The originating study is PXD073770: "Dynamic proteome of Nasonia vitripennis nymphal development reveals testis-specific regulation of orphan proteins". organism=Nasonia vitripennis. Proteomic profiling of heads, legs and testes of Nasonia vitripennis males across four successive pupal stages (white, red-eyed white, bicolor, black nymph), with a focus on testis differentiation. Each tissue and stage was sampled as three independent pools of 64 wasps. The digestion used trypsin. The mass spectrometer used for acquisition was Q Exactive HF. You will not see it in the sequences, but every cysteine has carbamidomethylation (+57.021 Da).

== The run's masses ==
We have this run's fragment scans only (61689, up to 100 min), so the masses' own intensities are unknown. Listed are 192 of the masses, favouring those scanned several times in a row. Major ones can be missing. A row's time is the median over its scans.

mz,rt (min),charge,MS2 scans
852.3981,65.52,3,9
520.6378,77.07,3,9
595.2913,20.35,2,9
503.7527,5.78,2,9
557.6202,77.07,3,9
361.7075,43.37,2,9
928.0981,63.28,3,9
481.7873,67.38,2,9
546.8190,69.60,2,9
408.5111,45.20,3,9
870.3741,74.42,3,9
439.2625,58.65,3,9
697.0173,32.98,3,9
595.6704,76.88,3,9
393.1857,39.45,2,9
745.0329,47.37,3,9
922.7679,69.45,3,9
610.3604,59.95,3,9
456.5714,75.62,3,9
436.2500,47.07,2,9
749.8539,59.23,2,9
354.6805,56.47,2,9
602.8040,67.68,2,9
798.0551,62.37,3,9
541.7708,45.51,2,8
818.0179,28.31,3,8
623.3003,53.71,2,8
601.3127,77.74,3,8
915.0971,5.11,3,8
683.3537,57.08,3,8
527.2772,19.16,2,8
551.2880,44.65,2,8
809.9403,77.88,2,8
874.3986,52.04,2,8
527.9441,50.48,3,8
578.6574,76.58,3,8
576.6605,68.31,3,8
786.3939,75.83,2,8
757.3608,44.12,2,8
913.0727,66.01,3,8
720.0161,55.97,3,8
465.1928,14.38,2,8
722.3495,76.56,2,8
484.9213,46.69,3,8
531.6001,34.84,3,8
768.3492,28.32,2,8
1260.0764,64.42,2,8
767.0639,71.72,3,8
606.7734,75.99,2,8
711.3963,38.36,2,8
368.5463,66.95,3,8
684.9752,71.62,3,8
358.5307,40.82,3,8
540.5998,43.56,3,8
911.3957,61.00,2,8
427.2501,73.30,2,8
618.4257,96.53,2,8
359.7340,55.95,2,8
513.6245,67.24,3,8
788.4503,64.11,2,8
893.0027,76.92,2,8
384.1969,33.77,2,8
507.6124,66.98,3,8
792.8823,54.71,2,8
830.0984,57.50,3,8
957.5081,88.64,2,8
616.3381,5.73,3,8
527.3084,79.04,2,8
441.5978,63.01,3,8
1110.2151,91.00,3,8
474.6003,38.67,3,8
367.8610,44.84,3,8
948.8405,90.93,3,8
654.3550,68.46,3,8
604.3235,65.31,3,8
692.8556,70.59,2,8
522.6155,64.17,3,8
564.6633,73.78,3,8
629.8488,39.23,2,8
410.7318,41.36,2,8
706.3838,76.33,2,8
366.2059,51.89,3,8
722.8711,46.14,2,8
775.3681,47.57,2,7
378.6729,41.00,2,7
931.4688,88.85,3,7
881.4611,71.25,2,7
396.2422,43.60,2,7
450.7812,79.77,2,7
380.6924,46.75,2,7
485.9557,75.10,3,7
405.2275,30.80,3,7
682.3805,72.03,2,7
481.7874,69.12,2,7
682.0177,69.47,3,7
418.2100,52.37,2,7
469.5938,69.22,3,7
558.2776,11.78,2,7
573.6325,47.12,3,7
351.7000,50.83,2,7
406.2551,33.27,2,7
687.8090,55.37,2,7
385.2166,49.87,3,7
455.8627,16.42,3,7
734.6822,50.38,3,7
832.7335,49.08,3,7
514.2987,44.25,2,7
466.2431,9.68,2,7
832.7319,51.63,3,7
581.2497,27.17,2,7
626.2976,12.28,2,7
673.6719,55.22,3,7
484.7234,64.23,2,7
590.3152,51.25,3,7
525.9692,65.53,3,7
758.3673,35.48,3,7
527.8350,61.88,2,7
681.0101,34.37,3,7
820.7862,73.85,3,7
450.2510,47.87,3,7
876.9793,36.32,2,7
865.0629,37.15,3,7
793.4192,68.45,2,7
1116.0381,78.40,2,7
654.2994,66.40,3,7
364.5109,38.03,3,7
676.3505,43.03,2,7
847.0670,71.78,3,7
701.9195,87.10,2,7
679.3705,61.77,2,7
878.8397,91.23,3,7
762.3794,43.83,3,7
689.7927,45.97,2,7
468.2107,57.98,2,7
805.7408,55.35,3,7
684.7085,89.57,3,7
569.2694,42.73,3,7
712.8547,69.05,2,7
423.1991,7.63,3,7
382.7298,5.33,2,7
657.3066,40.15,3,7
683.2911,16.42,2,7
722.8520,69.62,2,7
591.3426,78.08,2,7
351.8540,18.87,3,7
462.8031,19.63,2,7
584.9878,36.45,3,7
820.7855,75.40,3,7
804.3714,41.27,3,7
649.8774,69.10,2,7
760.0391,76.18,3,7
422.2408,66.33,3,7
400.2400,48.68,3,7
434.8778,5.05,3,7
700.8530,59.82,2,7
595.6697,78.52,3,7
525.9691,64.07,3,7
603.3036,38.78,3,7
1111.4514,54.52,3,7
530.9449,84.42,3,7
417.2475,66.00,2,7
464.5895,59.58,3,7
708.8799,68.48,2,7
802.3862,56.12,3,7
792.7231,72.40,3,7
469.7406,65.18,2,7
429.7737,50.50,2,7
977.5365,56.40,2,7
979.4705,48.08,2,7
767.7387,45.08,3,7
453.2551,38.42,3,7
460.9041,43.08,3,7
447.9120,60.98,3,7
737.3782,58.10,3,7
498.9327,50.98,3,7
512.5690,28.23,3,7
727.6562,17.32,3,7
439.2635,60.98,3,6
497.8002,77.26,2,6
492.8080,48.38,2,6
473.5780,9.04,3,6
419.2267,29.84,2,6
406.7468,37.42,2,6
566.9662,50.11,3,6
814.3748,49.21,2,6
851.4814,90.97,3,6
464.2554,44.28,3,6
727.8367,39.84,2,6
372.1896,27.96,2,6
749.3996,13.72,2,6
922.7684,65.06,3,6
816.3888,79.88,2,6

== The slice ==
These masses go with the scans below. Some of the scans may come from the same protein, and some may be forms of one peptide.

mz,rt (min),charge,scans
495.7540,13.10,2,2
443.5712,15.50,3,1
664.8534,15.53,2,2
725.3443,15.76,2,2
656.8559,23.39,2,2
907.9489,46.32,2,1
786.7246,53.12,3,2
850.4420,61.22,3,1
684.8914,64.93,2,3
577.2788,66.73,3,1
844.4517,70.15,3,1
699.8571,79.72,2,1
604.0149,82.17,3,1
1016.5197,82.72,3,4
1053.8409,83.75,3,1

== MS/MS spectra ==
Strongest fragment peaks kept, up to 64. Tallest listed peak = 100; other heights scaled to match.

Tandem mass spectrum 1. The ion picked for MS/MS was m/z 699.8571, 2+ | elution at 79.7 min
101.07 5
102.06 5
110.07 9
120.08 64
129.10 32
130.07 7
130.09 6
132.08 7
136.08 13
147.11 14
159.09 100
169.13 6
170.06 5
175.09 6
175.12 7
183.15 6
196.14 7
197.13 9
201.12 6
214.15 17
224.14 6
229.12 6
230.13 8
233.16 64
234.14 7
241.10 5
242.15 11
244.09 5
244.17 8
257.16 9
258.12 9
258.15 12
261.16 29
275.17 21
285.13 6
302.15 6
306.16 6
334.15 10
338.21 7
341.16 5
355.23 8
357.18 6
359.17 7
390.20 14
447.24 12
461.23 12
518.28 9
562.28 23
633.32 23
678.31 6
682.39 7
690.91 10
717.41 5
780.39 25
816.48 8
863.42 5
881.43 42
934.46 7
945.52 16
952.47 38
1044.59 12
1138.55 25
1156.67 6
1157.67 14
Interpretation: LFWATFATADQK
Conf.: secure, 99%
Close rivals: none in contention
From: Probable enoyl-CoA hydratase, mitochondrial (A0A7M7PYG9)
Fragment assignments:
147.11  y1
275.17  y2
390.20  y3
461.23  y4
562.28  y5
633.32  y6
780.39  y7
881.43  y8
952.47  y9
1138.55  y10
261.16  b2
447.24  b3
518.28  b4
129.10  y1-H2O
130.09  y1-NH3
257.16  y2-H2O
863.42  y8-H2O
934.46  y9-H2O
233.16  a2
244.09  int DQ
306.16  int FW-CO
334.15  int FW
341.16  int WAT-H2O
359.17  int WAT
101.07  imm. Q
120.08  imm. F
159.09  imm. W
Probably co-isolated: QLLVEVQLLESK (2+, m/z 699.91): y2 234.14, b2 242.15, b3 355.23, y7 816.48, y8 945.52, y9 1044.59, y10 1157.67

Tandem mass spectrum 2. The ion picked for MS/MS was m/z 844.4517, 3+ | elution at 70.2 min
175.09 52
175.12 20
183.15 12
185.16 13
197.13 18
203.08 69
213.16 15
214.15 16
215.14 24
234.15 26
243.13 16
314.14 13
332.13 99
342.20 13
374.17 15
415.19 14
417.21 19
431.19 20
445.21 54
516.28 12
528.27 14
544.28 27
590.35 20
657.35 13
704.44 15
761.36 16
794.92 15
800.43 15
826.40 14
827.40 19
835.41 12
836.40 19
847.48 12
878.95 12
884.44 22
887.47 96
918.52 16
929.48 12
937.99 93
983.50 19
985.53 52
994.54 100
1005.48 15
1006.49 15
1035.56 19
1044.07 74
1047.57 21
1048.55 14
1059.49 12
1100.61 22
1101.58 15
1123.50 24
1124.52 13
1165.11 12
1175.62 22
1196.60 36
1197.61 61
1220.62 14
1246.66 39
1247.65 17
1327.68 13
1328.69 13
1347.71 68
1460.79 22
Interpretation: AMEIVLTGQQITAQEAEKSGLVSK
Conf.: secure, 99%
Close rivals: none in contention
From: Probable enoyl-CoA hydratase, mitochondrial (A0A7M7PYG9)
Fragment assignments:
234.15  y2
590.35  y6
847.48  y8
918.52  y9
1047.57  y10
1175.62  y11
1246.66  y12
1347.71  y13
1460.79  y14
794.92  y15²⁺
887.47  y17²⁺
937.99  y18²⁺
994.54  y19²⁺
1044.07  y20²⁺
1100.61  y21²⁺
1165.11  y22²⁺
203.08  b2
332.13  b3
445.21  b4
544.28  b5
657.35  b6
215.14  y4-NH3²⁺
878.95  y17-NH3²⁺
929.48  y18-NH3²⁺
985.53  y19-H2O²⁺
1035.56  y20-NH3²⁺
1006.49  b19-NH3²⁺
175.09  a2
417.21  a4
516.28  a5
185.16  int IV-CO
213.16  int IV
243.13  int EI
314.14  int GQQ
342.20  int EIV
374.17  int MEI
415.19  int TGQQ

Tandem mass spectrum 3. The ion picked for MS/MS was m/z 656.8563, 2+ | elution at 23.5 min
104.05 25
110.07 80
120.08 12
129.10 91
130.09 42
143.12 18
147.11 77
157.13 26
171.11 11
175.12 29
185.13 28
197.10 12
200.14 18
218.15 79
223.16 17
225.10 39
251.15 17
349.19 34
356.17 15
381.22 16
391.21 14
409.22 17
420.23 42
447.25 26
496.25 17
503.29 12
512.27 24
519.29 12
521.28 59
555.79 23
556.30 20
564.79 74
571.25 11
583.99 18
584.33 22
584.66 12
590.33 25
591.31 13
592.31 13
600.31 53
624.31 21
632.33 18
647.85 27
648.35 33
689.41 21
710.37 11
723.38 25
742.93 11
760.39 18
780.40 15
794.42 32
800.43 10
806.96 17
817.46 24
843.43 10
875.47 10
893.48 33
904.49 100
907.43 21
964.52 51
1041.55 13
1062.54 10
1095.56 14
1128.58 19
Interpretation: IASHSQVAVAMAK
Conf.: secure, 99%
Close rivals: none in contention
From: Probable enoyl-CoA hydratase, mitochondrial (A0A7M7PYG9)
Fragment assignments:
147.11  y1
218.15  y2
349.19  y3
420.23  y4
519.29  y5
590.33  y6
689.41  y7
817.46  y8
904.49  y9
1041.55  y10
521.28  y10²⁺
1128.58  y11
564.79  y11²⁺
600.31  y12²⁺
185.13  b2
409.22  b4
496.25  b5
624.31  b6
723.38  b7
794.42  b8
893.48  b9
447.25  b9²⁺
964.52  b10
1095.56  b11
129.10  y1-H2O
130.09  y1-NH3
200.14  y2-H2O
800.43  y8-NH3
512.27  y10-H2O²⁺
555.79  y11-H2O²⁺
391.21  b4-H2O
875.47  b9-H2O
157.13  a2
381.22  a4
647.85  p-H2O²⁺
143.12  int VA-CO
171.11  int VA
197.10  int SH-CO
225.10  int SH
104.05  imm. M
110.07  imm. H
648.35  p-H2O²⁺ isotope

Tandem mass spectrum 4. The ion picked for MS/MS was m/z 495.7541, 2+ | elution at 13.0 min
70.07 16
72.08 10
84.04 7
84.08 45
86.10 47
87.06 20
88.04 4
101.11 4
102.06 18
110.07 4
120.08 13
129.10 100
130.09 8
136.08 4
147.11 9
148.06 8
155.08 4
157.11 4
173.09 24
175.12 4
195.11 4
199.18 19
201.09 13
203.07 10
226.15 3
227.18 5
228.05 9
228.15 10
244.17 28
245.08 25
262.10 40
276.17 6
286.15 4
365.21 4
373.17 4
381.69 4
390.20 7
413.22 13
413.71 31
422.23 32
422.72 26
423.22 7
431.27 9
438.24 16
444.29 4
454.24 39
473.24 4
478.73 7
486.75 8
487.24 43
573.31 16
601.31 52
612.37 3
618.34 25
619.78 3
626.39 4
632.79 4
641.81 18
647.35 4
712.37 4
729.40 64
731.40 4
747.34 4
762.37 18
Interpretation: RAPEFKNE
Conf.: secure, 99%
Close rivals: none in contention
From: Probable enoyl-CoA hydratase, mitochondrial (A0A7M7PYG9)
Fragment assignments:
148.06  y1
262.10  y2
390.20  y3
228.15  b2
454.24  b4
601.31  b5
729.40  b6
365.21  b6²⁺
422.23  b7²⁺
245.08  y2-NH3
373.17  y3-NH3
712.37  b6-NH3
413.22  b7-H2O²⁺
413.71  b7-NH3²⁺
573.31  a5
486.75  p-H2O²⁺
487.24  p-NH3²⁺
276.17  int FK
70.07  imm. P
84.04  imm. E-H2O
84.08  imm. K-NH3
87.06  imm. N
101.11  imm. K
102.06  imm. E
120.08  imm. F

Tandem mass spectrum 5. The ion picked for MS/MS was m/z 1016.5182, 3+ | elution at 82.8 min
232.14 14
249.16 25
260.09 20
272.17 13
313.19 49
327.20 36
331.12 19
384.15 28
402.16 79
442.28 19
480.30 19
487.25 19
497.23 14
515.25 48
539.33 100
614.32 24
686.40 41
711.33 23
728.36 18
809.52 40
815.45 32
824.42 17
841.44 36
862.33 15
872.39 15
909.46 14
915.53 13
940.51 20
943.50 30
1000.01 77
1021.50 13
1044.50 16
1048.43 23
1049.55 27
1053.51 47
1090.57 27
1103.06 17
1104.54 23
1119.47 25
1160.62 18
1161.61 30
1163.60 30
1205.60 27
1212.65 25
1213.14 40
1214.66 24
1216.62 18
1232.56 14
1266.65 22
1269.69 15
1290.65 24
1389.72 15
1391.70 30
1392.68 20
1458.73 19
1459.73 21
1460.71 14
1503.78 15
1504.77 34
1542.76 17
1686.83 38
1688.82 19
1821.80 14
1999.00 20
Interpretation: ISAADLTNGITSAGHLYAMSSASSLVSPVAR
Conf.: uncertain, 60%
Close rivals: none in contention
From: Presequence protease, mitochondrial (A0A7M7PZH9), if the peptide is right
Fragment assignments:
442.28  y4
915.53  y9
1160.62  y12
1103.06  y22²⁺
943.50  y19-H2O²⁺
1458.73  y30-H2O²⁺
1391.70  b15-H2O
1392.68  b15-NH3
1504.77  b16-H2O

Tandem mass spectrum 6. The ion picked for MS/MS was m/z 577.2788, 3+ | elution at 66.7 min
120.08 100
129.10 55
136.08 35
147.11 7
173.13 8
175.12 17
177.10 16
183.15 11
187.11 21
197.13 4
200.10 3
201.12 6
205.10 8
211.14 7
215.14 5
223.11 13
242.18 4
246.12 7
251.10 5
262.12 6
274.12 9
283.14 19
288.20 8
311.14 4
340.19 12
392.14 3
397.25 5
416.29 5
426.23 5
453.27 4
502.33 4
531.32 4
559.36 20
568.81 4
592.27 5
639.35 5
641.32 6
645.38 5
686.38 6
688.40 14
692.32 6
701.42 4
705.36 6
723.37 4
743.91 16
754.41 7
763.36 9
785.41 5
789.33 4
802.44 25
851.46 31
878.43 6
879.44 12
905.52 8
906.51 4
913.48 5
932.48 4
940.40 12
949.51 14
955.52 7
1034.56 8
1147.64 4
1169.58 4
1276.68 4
Interpretation: FYSYGNFPLEDHLK
Conf.: secure, 99%
Close rivals: none in contention
From: Presequence protease, mitochondrial (A0A7M7PZH9)
Fragment assignments:
147.11  y1
397.25  y3
641.32  y5
754.41  y6
851.46  y7
426.23  y7²⁺
1169.58  y10
311.14  b2
129.10  y1-H2O
283.14  a2
340.19  int PLE
592.27  int PLEDH
705.36  int PLEDHL
120.08  imm. F
136.08  imm. Y
Probably co-isolated: IKPLEIEGFGIDKLR (3+, m/z 576.67): y1 175.12, b2 242.18, y2 288.20, y3 416.29, y4 531.32, y6 701.42, y9 1034.56, y10 1147.64, y11 1276.68

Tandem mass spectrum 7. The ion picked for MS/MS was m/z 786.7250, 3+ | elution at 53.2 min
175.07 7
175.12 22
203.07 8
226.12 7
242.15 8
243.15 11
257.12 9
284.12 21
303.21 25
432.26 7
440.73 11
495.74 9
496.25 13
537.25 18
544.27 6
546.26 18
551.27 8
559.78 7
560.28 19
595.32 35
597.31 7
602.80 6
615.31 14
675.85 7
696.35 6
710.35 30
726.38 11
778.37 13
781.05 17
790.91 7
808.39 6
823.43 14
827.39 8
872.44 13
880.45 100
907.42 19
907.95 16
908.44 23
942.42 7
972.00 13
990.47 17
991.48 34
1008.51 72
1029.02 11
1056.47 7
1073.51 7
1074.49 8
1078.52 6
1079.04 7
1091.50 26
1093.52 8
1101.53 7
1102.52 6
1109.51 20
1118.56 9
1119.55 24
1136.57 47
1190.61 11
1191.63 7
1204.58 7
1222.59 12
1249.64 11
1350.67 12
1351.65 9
Interpretation: DSVNKAYETTLQQGLDYEKR
Conf.: secure, 99%
Close rivals: none in contention
From: Probable enoyl-CoA hydratase, mitochondrial (A0A7M7PYG9)
Fragment assignments:
175.12  y1
303.21  y2
432.26  y3
595.32  y4
710.35  y5
823.43  y6
880.45  y7
440.73  y7²⁺
1008.51  y8
1136.57  y9
1249.64  y10
675.85  y11²⁺
726.38  y12²⁺
790.91  y13²⁺
872.44  y14²⁺
907.95  y15²⁺
972.00  y16²⁺
1029.02  y17²⁺
203.07  b2
544.27  b5
615.31  b6
778.37  b7
907.42  b8
1109.51  b10
1222.59  b11
1350.67  b12
991.48  y8-NH3
496.25  y8-NH3²⁺
1118.56  y9-H2O
1119.55  y9-NH3
559.78  y9-H2O²⁺
560.28  y9-NH3²⁺
284.12  b3-H2O
597.31  b6-H2O
1091.50  b10-H2O
546.26  b10-H2O²⁺
1204.58  b11-H2O
602.80  b11-H2O²⁺
175.07  a2
781.05  p-NH3³⁺
242.15  int LQ
243.15  int NK
257.12  int QQ

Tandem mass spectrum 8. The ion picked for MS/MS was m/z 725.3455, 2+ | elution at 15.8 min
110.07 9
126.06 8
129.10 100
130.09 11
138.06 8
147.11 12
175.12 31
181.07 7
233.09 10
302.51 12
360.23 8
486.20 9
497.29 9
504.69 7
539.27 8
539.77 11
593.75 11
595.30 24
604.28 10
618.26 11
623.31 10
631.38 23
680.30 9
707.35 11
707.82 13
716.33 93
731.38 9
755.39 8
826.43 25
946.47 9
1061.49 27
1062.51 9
Interpretation: EMKDNTFSHNVK
Conf.: secure, 99%
Close rivals: none in contention
From: Probable enoyl-CoA hydratase, mitochondrial (A0A7M7PYG9)
Fragment assignments:
147.11  y1
360.23  y3
497.29  y4
731.38  y6
946.47  y8
1061.49  y9
595.30  y10²⁺
618.26  b5
129.10  y1-H2O
130.09  y1-NH3
486.20  b4-H2O
593.75  b10-H2O²⁺
233.09  a2
716.33  p-H2O²⁺
110.07  imm. H

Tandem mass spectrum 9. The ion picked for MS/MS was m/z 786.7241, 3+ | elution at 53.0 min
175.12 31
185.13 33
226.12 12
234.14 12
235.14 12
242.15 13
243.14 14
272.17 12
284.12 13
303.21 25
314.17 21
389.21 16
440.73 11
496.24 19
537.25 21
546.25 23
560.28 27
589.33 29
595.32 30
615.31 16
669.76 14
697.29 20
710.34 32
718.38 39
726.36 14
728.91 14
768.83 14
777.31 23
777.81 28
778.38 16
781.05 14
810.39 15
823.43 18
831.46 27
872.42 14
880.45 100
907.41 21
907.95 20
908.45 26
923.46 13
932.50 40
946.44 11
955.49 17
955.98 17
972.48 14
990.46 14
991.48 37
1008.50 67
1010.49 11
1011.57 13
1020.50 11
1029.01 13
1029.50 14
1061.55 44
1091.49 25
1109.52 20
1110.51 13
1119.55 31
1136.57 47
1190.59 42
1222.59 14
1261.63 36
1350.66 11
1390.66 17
Same precursor as scan 7 and at about the same time. Shared peaks include that scan's y6, y7, y7²⁺, y8, y9, y14²⁺, y15²⁺ and y17²⁺.
Interpretation: DSVNKAYETTLQQGLDYEKR
Conf.: secure, 99%
Close rivals: none in contention
From: Probable enoyl-CoA hydratase, mitochondrial (A0A7M7PYG9)
Fragment assignments:
175.12  y1
303.21  y2
595.32  y4
710.34  y5
823.43  y6
880.45  y7
440.73  y7²⁺
1008.50  y8
1136.57  y9
872.42  y14²⁺
907.95  y15²⁺
1029.01  y17²⁺
615.31  b6
778.38  b7
907.41  b8
1109.52  b10
1222.59  b11
1350.66  b12
991.48  y8-NH3
496.24  y8-NH3²⁺
1119.55  y9-NH3
560.28  y9-NH3²⁺
1020.50  y17-NH3²⁺
284.12  b3-H2O
990.46  b9-H2O
1091.49  b10-H2O
546.25  b10-H2O²⁺
781.05  p-NH3³⁺
242.15  int LQ
243.14  int NK
908.45  y15²⁺ isotope

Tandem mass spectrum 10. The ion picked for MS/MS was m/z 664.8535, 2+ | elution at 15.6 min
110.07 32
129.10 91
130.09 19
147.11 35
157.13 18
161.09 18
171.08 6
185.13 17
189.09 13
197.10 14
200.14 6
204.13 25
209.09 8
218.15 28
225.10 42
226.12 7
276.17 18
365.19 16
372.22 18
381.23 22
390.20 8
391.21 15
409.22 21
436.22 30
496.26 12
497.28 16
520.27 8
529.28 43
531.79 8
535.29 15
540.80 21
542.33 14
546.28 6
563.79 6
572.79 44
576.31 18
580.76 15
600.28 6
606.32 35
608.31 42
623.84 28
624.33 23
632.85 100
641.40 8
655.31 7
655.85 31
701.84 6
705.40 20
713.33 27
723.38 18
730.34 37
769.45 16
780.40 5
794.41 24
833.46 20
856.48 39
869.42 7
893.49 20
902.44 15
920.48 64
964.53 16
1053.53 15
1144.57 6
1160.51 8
Against scan 3, this peptide measures about 15.99 Da heavier. The peaks in common include scan 3's b4, b5, b7, b8, b9, b10, y1 and y2. Moved by the same mass: that scan's y3 to 365.19, y4 to 436.22, y5 to 535.29, y6 to 606.32, y7 to 705.40.
Interpretation: IASHSQVAVAM[+15.9949]AK
Conf.: secure, 99%
Close rivals: none in contention
From: Probable enoyl-CoA hydratase, mitochondrial (A0A7M7PYG9)
Fragment assignments:
147.11  y1
218.15  y2
365.19  y3
436.22  y4
535.29  y5
606.32  y6
705.40  y7
833.46  y8
920.48  y9
529.28  y10²⁺
1144.57  y11
572.79  y11²⁺
608.31  y12²⁺
185.13  b2
409.22  b4
496.26  b5
723.38  b7
794.41  b8
893.49  b9
964.53  b10
129.10  y1-H2O
130.09  y1-NH3
200.14  y2-H2O
372.22  y4-CH4SO
542.33  y6-CH4SO
641.40  y7-CH4SO
769.45  y8-CH4SO
497.28  y10-CH4SO²⁺
520.27  y10-H2O²⁺
540.80  y11-CH4SO²⁺
563.79  y11-H2O²⁺
576.31  y12-CH4SO²⁺
391.21  b4-H2O
157.13  a2
381.23  a4
632.85  p-CH4SO²⁺
655.85  p-H2O²⁺
197.10  int SH-CO
225.10  int SH
110.07  imm. H

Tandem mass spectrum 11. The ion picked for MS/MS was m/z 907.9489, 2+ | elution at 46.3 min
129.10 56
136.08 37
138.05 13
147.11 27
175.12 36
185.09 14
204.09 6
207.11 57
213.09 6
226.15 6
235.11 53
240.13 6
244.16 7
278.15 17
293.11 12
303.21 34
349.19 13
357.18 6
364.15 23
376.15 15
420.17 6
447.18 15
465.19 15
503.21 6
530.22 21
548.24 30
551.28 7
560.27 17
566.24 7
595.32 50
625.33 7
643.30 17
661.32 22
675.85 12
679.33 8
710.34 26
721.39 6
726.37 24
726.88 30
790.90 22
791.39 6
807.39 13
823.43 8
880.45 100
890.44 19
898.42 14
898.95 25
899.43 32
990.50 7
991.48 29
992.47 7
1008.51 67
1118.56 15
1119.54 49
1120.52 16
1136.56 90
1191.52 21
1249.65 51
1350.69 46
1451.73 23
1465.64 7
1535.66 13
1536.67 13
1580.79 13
Against scan 9, the neutral mass is about 543.27 Da lighter. Shared peaks include scan 9's y1, y2, y4, y5, y6, y7, y8 and y9. Shifted by that mass: that scan's b7 to 235.11 (b2 here), b8 to 364.15 (b3 here), b10 to 566.24 (b5 here), b11 to 679.33 (b6 here), b12 to 807.39 (b7 here).
Interpretation: AYETTLQQGLDYEKR
Conf.: secure, 99%
Close rivals: none in contention
From: Probable enoyl-CoA hydratase, mitochondrial (A0A7M7PYG9)
Fragment assignments:
175.12  y1
303.21  y2
595.32  y4
710.34  y5
823.43  y6
880.45  y7
1008.51  y8
1136.56  y9
1249.65  y10
625.33  y10²⁺
1350.69  y11
675.85  y11²⁺
1451.73  y12
726.37  y12²⁺
1580.79  y13
790.90  y13²⁺
235.11  b2
364.15  b3
465.19  b4
566.24  b5
679.33  b6
807.39  b7
992.47  b9
990.50  y8-H2O
991.48  y8-NH3
1118.56  y9-H2O
1119.54  y9-NH3
560.27  y9-NH3²⁺
447.18  b4-H2O
548.24  b5-H2O
661.32  b6-H2O
207.11  a2
898.95  p-H2O²⁺
899.43  p-NH3²⁺
293.11  int YE
136.08  imm. Y
726.88  y12²⁺ isotope

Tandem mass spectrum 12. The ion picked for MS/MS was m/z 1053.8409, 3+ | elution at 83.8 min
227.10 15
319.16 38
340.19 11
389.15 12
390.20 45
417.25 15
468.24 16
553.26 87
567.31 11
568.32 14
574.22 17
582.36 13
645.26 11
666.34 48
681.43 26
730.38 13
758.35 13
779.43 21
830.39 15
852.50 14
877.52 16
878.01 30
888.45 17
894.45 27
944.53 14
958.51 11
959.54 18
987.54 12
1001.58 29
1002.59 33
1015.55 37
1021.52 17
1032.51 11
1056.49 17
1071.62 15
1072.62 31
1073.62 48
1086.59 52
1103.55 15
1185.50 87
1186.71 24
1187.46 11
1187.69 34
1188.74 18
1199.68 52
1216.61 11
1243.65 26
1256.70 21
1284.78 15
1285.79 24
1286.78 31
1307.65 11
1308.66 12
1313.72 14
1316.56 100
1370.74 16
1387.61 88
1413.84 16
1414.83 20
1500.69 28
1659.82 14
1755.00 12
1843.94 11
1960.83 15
Interpretation: KPTIAAVNGYALGGGCELAMMCDIIYAGDK
Conf.: secure, 99%
Close rivals: none in contention
From: Probable enoyl-CoA hydratase, mitochondrial (A0A7M7PYG9)
Fragment assignments:
319.16  y3
390.20  y4
553.26  y5
666.34  y6
779.43  y7
894.45  y8
1316.56  y11
1387.61  y12
1500.69  y13
1960.83  y18
582.36  b6
681.43  b7
852.50  b9
1015.55  b10
1086.59  b11
1199.68  b12
1256.70  b13
1313.72  b14
1370.74  b15
1659.82  b17
1843.94  b19

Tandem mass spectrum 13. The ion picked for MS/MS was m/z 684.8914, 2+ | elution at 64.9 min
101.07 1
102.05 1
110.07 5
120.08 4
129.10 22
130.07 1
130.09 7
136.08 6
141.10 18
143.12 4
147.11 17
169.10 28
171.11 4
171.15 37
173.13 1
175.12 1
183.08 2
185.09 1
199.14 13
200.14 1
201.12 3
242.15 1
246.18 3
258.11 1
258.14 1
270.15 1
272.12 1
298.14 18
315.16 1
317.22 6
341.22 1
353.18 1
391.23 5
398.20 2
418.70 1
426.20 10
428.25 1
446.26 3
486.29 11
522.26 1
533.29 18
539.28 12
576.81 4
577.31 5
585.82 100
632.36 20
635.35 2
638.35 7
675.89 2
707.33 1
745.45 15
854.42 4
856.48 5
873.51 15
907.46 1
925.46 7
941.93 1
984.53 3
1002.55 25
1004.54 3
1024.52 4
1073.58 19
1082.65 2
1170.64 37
Interpretation: VVPAEQLVSEAVK
Conf.: secure, 99%
Close rivals: none in contention
From: Probable enoyl-CoA hydratase, mitochondrial (A0A7M7PYG9)
Fragment assignments:
147.11  y1
246.18  y2
317.22  y3
446.26  y4
533.29  y5
632.36  y6
745.45  y7
873.51  y8
1002.55  y9
1073.58  y10
1170.64  y11
585.82  y11²⁺
635.35  y12²⁺
199.14  b2
129.10  y1-H2O
130.09  y1-NH3
428.25  y4-H2O
856.48  y8-NH3
984.53  y9-H2O
576.81  y11-H2O²⁺
577.31  y11-NH3²⁺
171.15  a2
675.89  p-H2O²⁺
141.10  int PA-CO
143.12  int AV-CO
169.10  int PA
171.11  int AV
242.15  int QL
258.11  int EQ
298.14  int PAE
341.22  int QLV
426.20  int PAEQ
539.28  int PAEQL
638.35  int PAEQLV
101.07  imm. Q
102.05  imm. E

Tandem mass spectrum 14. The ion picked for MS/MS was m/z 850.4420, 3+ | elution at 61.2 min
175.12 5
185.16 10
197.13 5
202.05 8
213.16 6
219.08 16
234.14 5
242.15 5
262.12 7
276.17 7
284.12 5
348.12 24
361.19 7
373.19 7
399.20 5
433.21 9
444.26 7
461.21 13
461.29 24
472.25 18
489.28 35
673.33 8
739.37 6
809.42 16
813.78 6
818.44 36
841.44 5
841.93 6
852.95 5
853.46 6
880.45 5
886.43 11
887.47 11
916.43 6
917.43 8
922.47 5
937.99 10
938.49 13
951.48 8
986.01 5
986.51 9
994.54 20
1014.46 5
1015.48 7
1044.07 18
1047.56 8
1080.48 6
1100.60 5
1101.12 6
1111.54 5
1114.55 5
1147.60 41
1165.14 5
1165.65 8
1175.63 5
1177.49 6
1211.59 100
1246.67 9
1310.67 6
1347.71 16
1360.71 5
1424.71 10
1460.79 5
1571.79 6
Interpretation: AM[+15.9949]EIVLTGQQITAQEAEKSGLVSK with an M+2 precursor
Conf.: probable, 90%
Close rivals: none in contention
From: Probable enoyl-CoA hydratase, mitochondrial (A0A7M7PYG9)
Fragment assignments:
234.14  y2
1047.56  y10
1175.63  y11
1246.67  y12
1347.71  y13
1460.79  y14
887.47  y17²⁺
937.99  y18²⁺
994.54  y19²⁺
1044.07  y20²⁺
1100.60  y21²⁺
1165.14  y22²⁺
219.08  b2
348.12  b3
461.21  b4
986.01  y19-NH3²⁺
284.12  b3-CH4SO
433.21  a4
938.49  y18²⁺ isotope
986.51  y19-NH3²⁺ isotope
1165.65  y22²⁺ isotope

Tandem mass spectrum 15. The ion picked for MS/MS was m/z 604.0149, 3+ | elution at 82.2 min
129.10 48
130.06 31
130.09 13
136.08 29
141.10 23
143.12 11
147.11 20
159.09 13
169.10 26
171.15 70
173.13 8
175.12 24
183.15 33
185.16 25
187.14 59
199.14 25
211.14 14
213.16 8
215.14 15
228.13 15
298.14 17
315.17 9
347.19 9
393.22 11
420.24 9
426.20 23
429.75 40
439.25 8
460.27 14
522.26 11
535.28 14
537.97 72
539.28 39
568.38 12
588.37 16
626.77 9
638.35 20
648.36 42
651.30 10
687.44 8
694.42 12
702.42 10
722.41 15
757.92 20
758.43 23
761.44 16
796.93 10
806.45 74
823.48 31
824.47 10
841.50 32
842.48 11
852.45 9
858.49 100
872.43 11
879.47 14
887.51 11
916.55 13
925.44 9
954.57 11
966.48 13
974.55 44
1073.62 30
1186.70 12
Relative to scan 13, this peptide measures about 441.25 Da heavier. The peaks in common include scan 13's b2 and y1. Shifted by that mass: scan 13's y2 to 687.44 (y6 here), y4 to 887.51 (y8 here), y5 to 974.55 (y9 here), y6 to 1073.62 (y10 here), y7 to 1186.70 (y11 here).
Interpretation: VVPAEQLVSEAVKLAEK
Conf.: secure, 99%
Close rivals: none in contention
From: Probable enoyl-CoA hydratase, mitochondrial (A0A7M7PYG9)
Fragment assignments:
147.11  y1
347.19  y3
460.27  y4
588.37  y5
687.44  y6
887.51  y8
974.55  y9
1073.62  y10
1186.70  y11
722.41  y13²⁺
757.92  y14²⁺
806.45  y15²⁺
537.97  y15³⁺
199.14  b2
129.10  y1-H2O
130.09  y1-NH3
171.15  a2
298.14  int PAE
426.20  int PAEQ
539.28  int PAEQL
638.35  int PAEQLV

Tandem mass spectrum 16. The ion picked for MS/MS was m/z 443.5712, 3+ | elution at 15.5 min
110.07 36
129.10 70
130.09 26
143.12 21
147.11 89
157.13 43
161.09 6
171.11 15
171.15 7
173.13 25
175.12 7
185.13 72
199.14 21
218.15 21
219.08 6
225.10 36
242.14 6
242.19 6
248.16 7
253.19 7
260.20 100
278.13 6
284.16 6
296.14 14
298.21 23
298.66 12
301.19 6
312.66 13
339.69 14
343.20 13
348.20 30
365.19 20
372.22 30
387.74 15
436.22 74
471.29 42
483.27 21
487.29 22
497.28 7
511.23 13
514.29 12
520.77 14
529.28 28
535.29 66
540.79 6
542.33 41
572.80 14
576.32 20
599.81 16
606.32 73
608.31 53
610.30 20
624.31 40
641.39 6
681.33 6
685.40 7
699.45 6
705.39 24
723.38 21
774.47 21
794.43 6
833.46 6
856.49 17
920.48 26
Same neutral mass as scan 10, at another charge and at about the same time. Shared peaks include that scan's y5, y6, y7, y8, y9, y10²⁺, y11²⁺ and y12²⁺.
Interpretation: IASHSQVAVAM[+15.9949]AK
Conf.: secure, 99%
Close rivals: none in contention
From: Probable enoyl-CoA hydratase, mitochondrial (A0A7M7PYG9)
Fragment assignments:
147.11  y1
218.15  y2
365.19  y3
436.22  y4
535.29  y5
606.32  y6
705.39  y7
833.46  y8
920.48  y9
529.28  y10²⁺
572.80  y11²⁺
608.31  y12²⁺
185.13  b2
624.31  b6
312.66  b6²⁺
723.38  b7
794.43  b8
129.10  y1-H2O
130.09  y1-NH3
301.19  y3-CH4SO
372.22  y4-CH4SO
471.29  y5-CH4SO
542.33  y6-CH4SO
856.49  y9-CH4SO
497.28  y10-CH4SO²⁺
520.77  y10-NH3²⁺
540.79  y11-CH4SO²⁺
576.32  y12-CH4SO²⁺
599.81  y12-NH3²⁺
157.13  a2
143.12  int VA-CO
171.11  int VA
219.08  int AM[+15.9949]
225.10  int SH
278.13  int ASH-H2O
296.14  int ASH
110.07  imm. H

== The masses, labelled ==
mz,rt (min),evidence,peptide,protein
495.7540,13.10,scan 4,RAPEFKNE,"Probable enoyl-CoA hydratase, mitochondrial (A0A7M7PYG9)"
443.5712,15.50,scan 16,IASHSQVAVAM[+15.9949]AK,"Probable enoyl-CoA hydratase, mitochondrial (A0A7M7PYG9)"
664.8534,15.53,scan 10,IASHSQVAVAM[+15.9949]AK,"Probable enoyl-CoA hydratase, mitochondrial (A0A7M7PYG9)"
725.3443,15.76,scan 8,EMKDNTFSHNVK,"Probable enoyl-CoA hydratase, mitochondrial (A0A7M7PYG9)"
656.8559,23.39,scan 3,IASHSQVAVAMAK,"Probable enoyl-CoA hydratase, mitochondrial (A0A7M7PYG9)"
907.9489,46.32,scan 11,AYETTLQQGLDYEKR,"Probable enoyl-CoA hydratase, mitochondrial (A0A7M7PYG9)"
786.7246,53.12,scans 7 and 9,DSVNKAYETTLQQGLDYEKR,"Probable enoyl-CoA hydratase, mitochondrial (A0A7M7PYG9)"
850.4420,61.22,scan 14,AM[+15.9949]EIVLTGQQITAQEAEKSGLVSK with an M+2 precursor,"Probable enoyl-CoA hydratase, mitochondrial (A0A7M7PYG9)"
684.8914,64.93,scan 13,VVPAEQLVSEAVK,"Probable enoyl-CoA hydratase, mitochondrial (A0A7M7PYG9)"
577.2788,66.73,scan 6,FYSYGNFPLEDHLK,"Presequence protease, mitochondrial (A0A7M7PZH9)"
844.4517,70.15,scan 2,AMEIVLTGQQITAQEAEKSGLVSK,"Probable enoyl-CoA hydratase, mitochondrial (A0A7M7PYG9)"
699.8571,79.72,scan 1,LFWATFATADQK,"Probable enoyl-CoA hydratase, mitochondrial (A0A7M7PYG9)"
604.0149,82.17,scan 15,VVPAEQLVSEAVKLAEK,"Probable enoyl-CoA hydratase, mitochondrial (A0A7M7PYG9)"
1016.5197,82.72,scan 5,ISAADLTNGITSAGHLYAMSSASSLVSPVAR (uncertain),"Presequence protease, mitochondrial (A0A7M7PZH9), if the peptide is right"
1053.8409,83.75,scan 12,KPTIAAVNGYALGGGCELAMMCDIIYAGDK,"Probable enoyl-CoA hydratase, mitochondrial (A0A7M7PYG9)"

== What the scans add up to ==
- Scans 1, 2, 3, 4, 7, 8, 9, 10, 11, 12, 13, 14, 15 and 16: 10 peptides of Probable enoyl-CoA hydratase, mitochondrial (A0A7M7PYG9). These scans cover residues 105-116, 131-160, 191-276 and 286-293 of its 293 residues.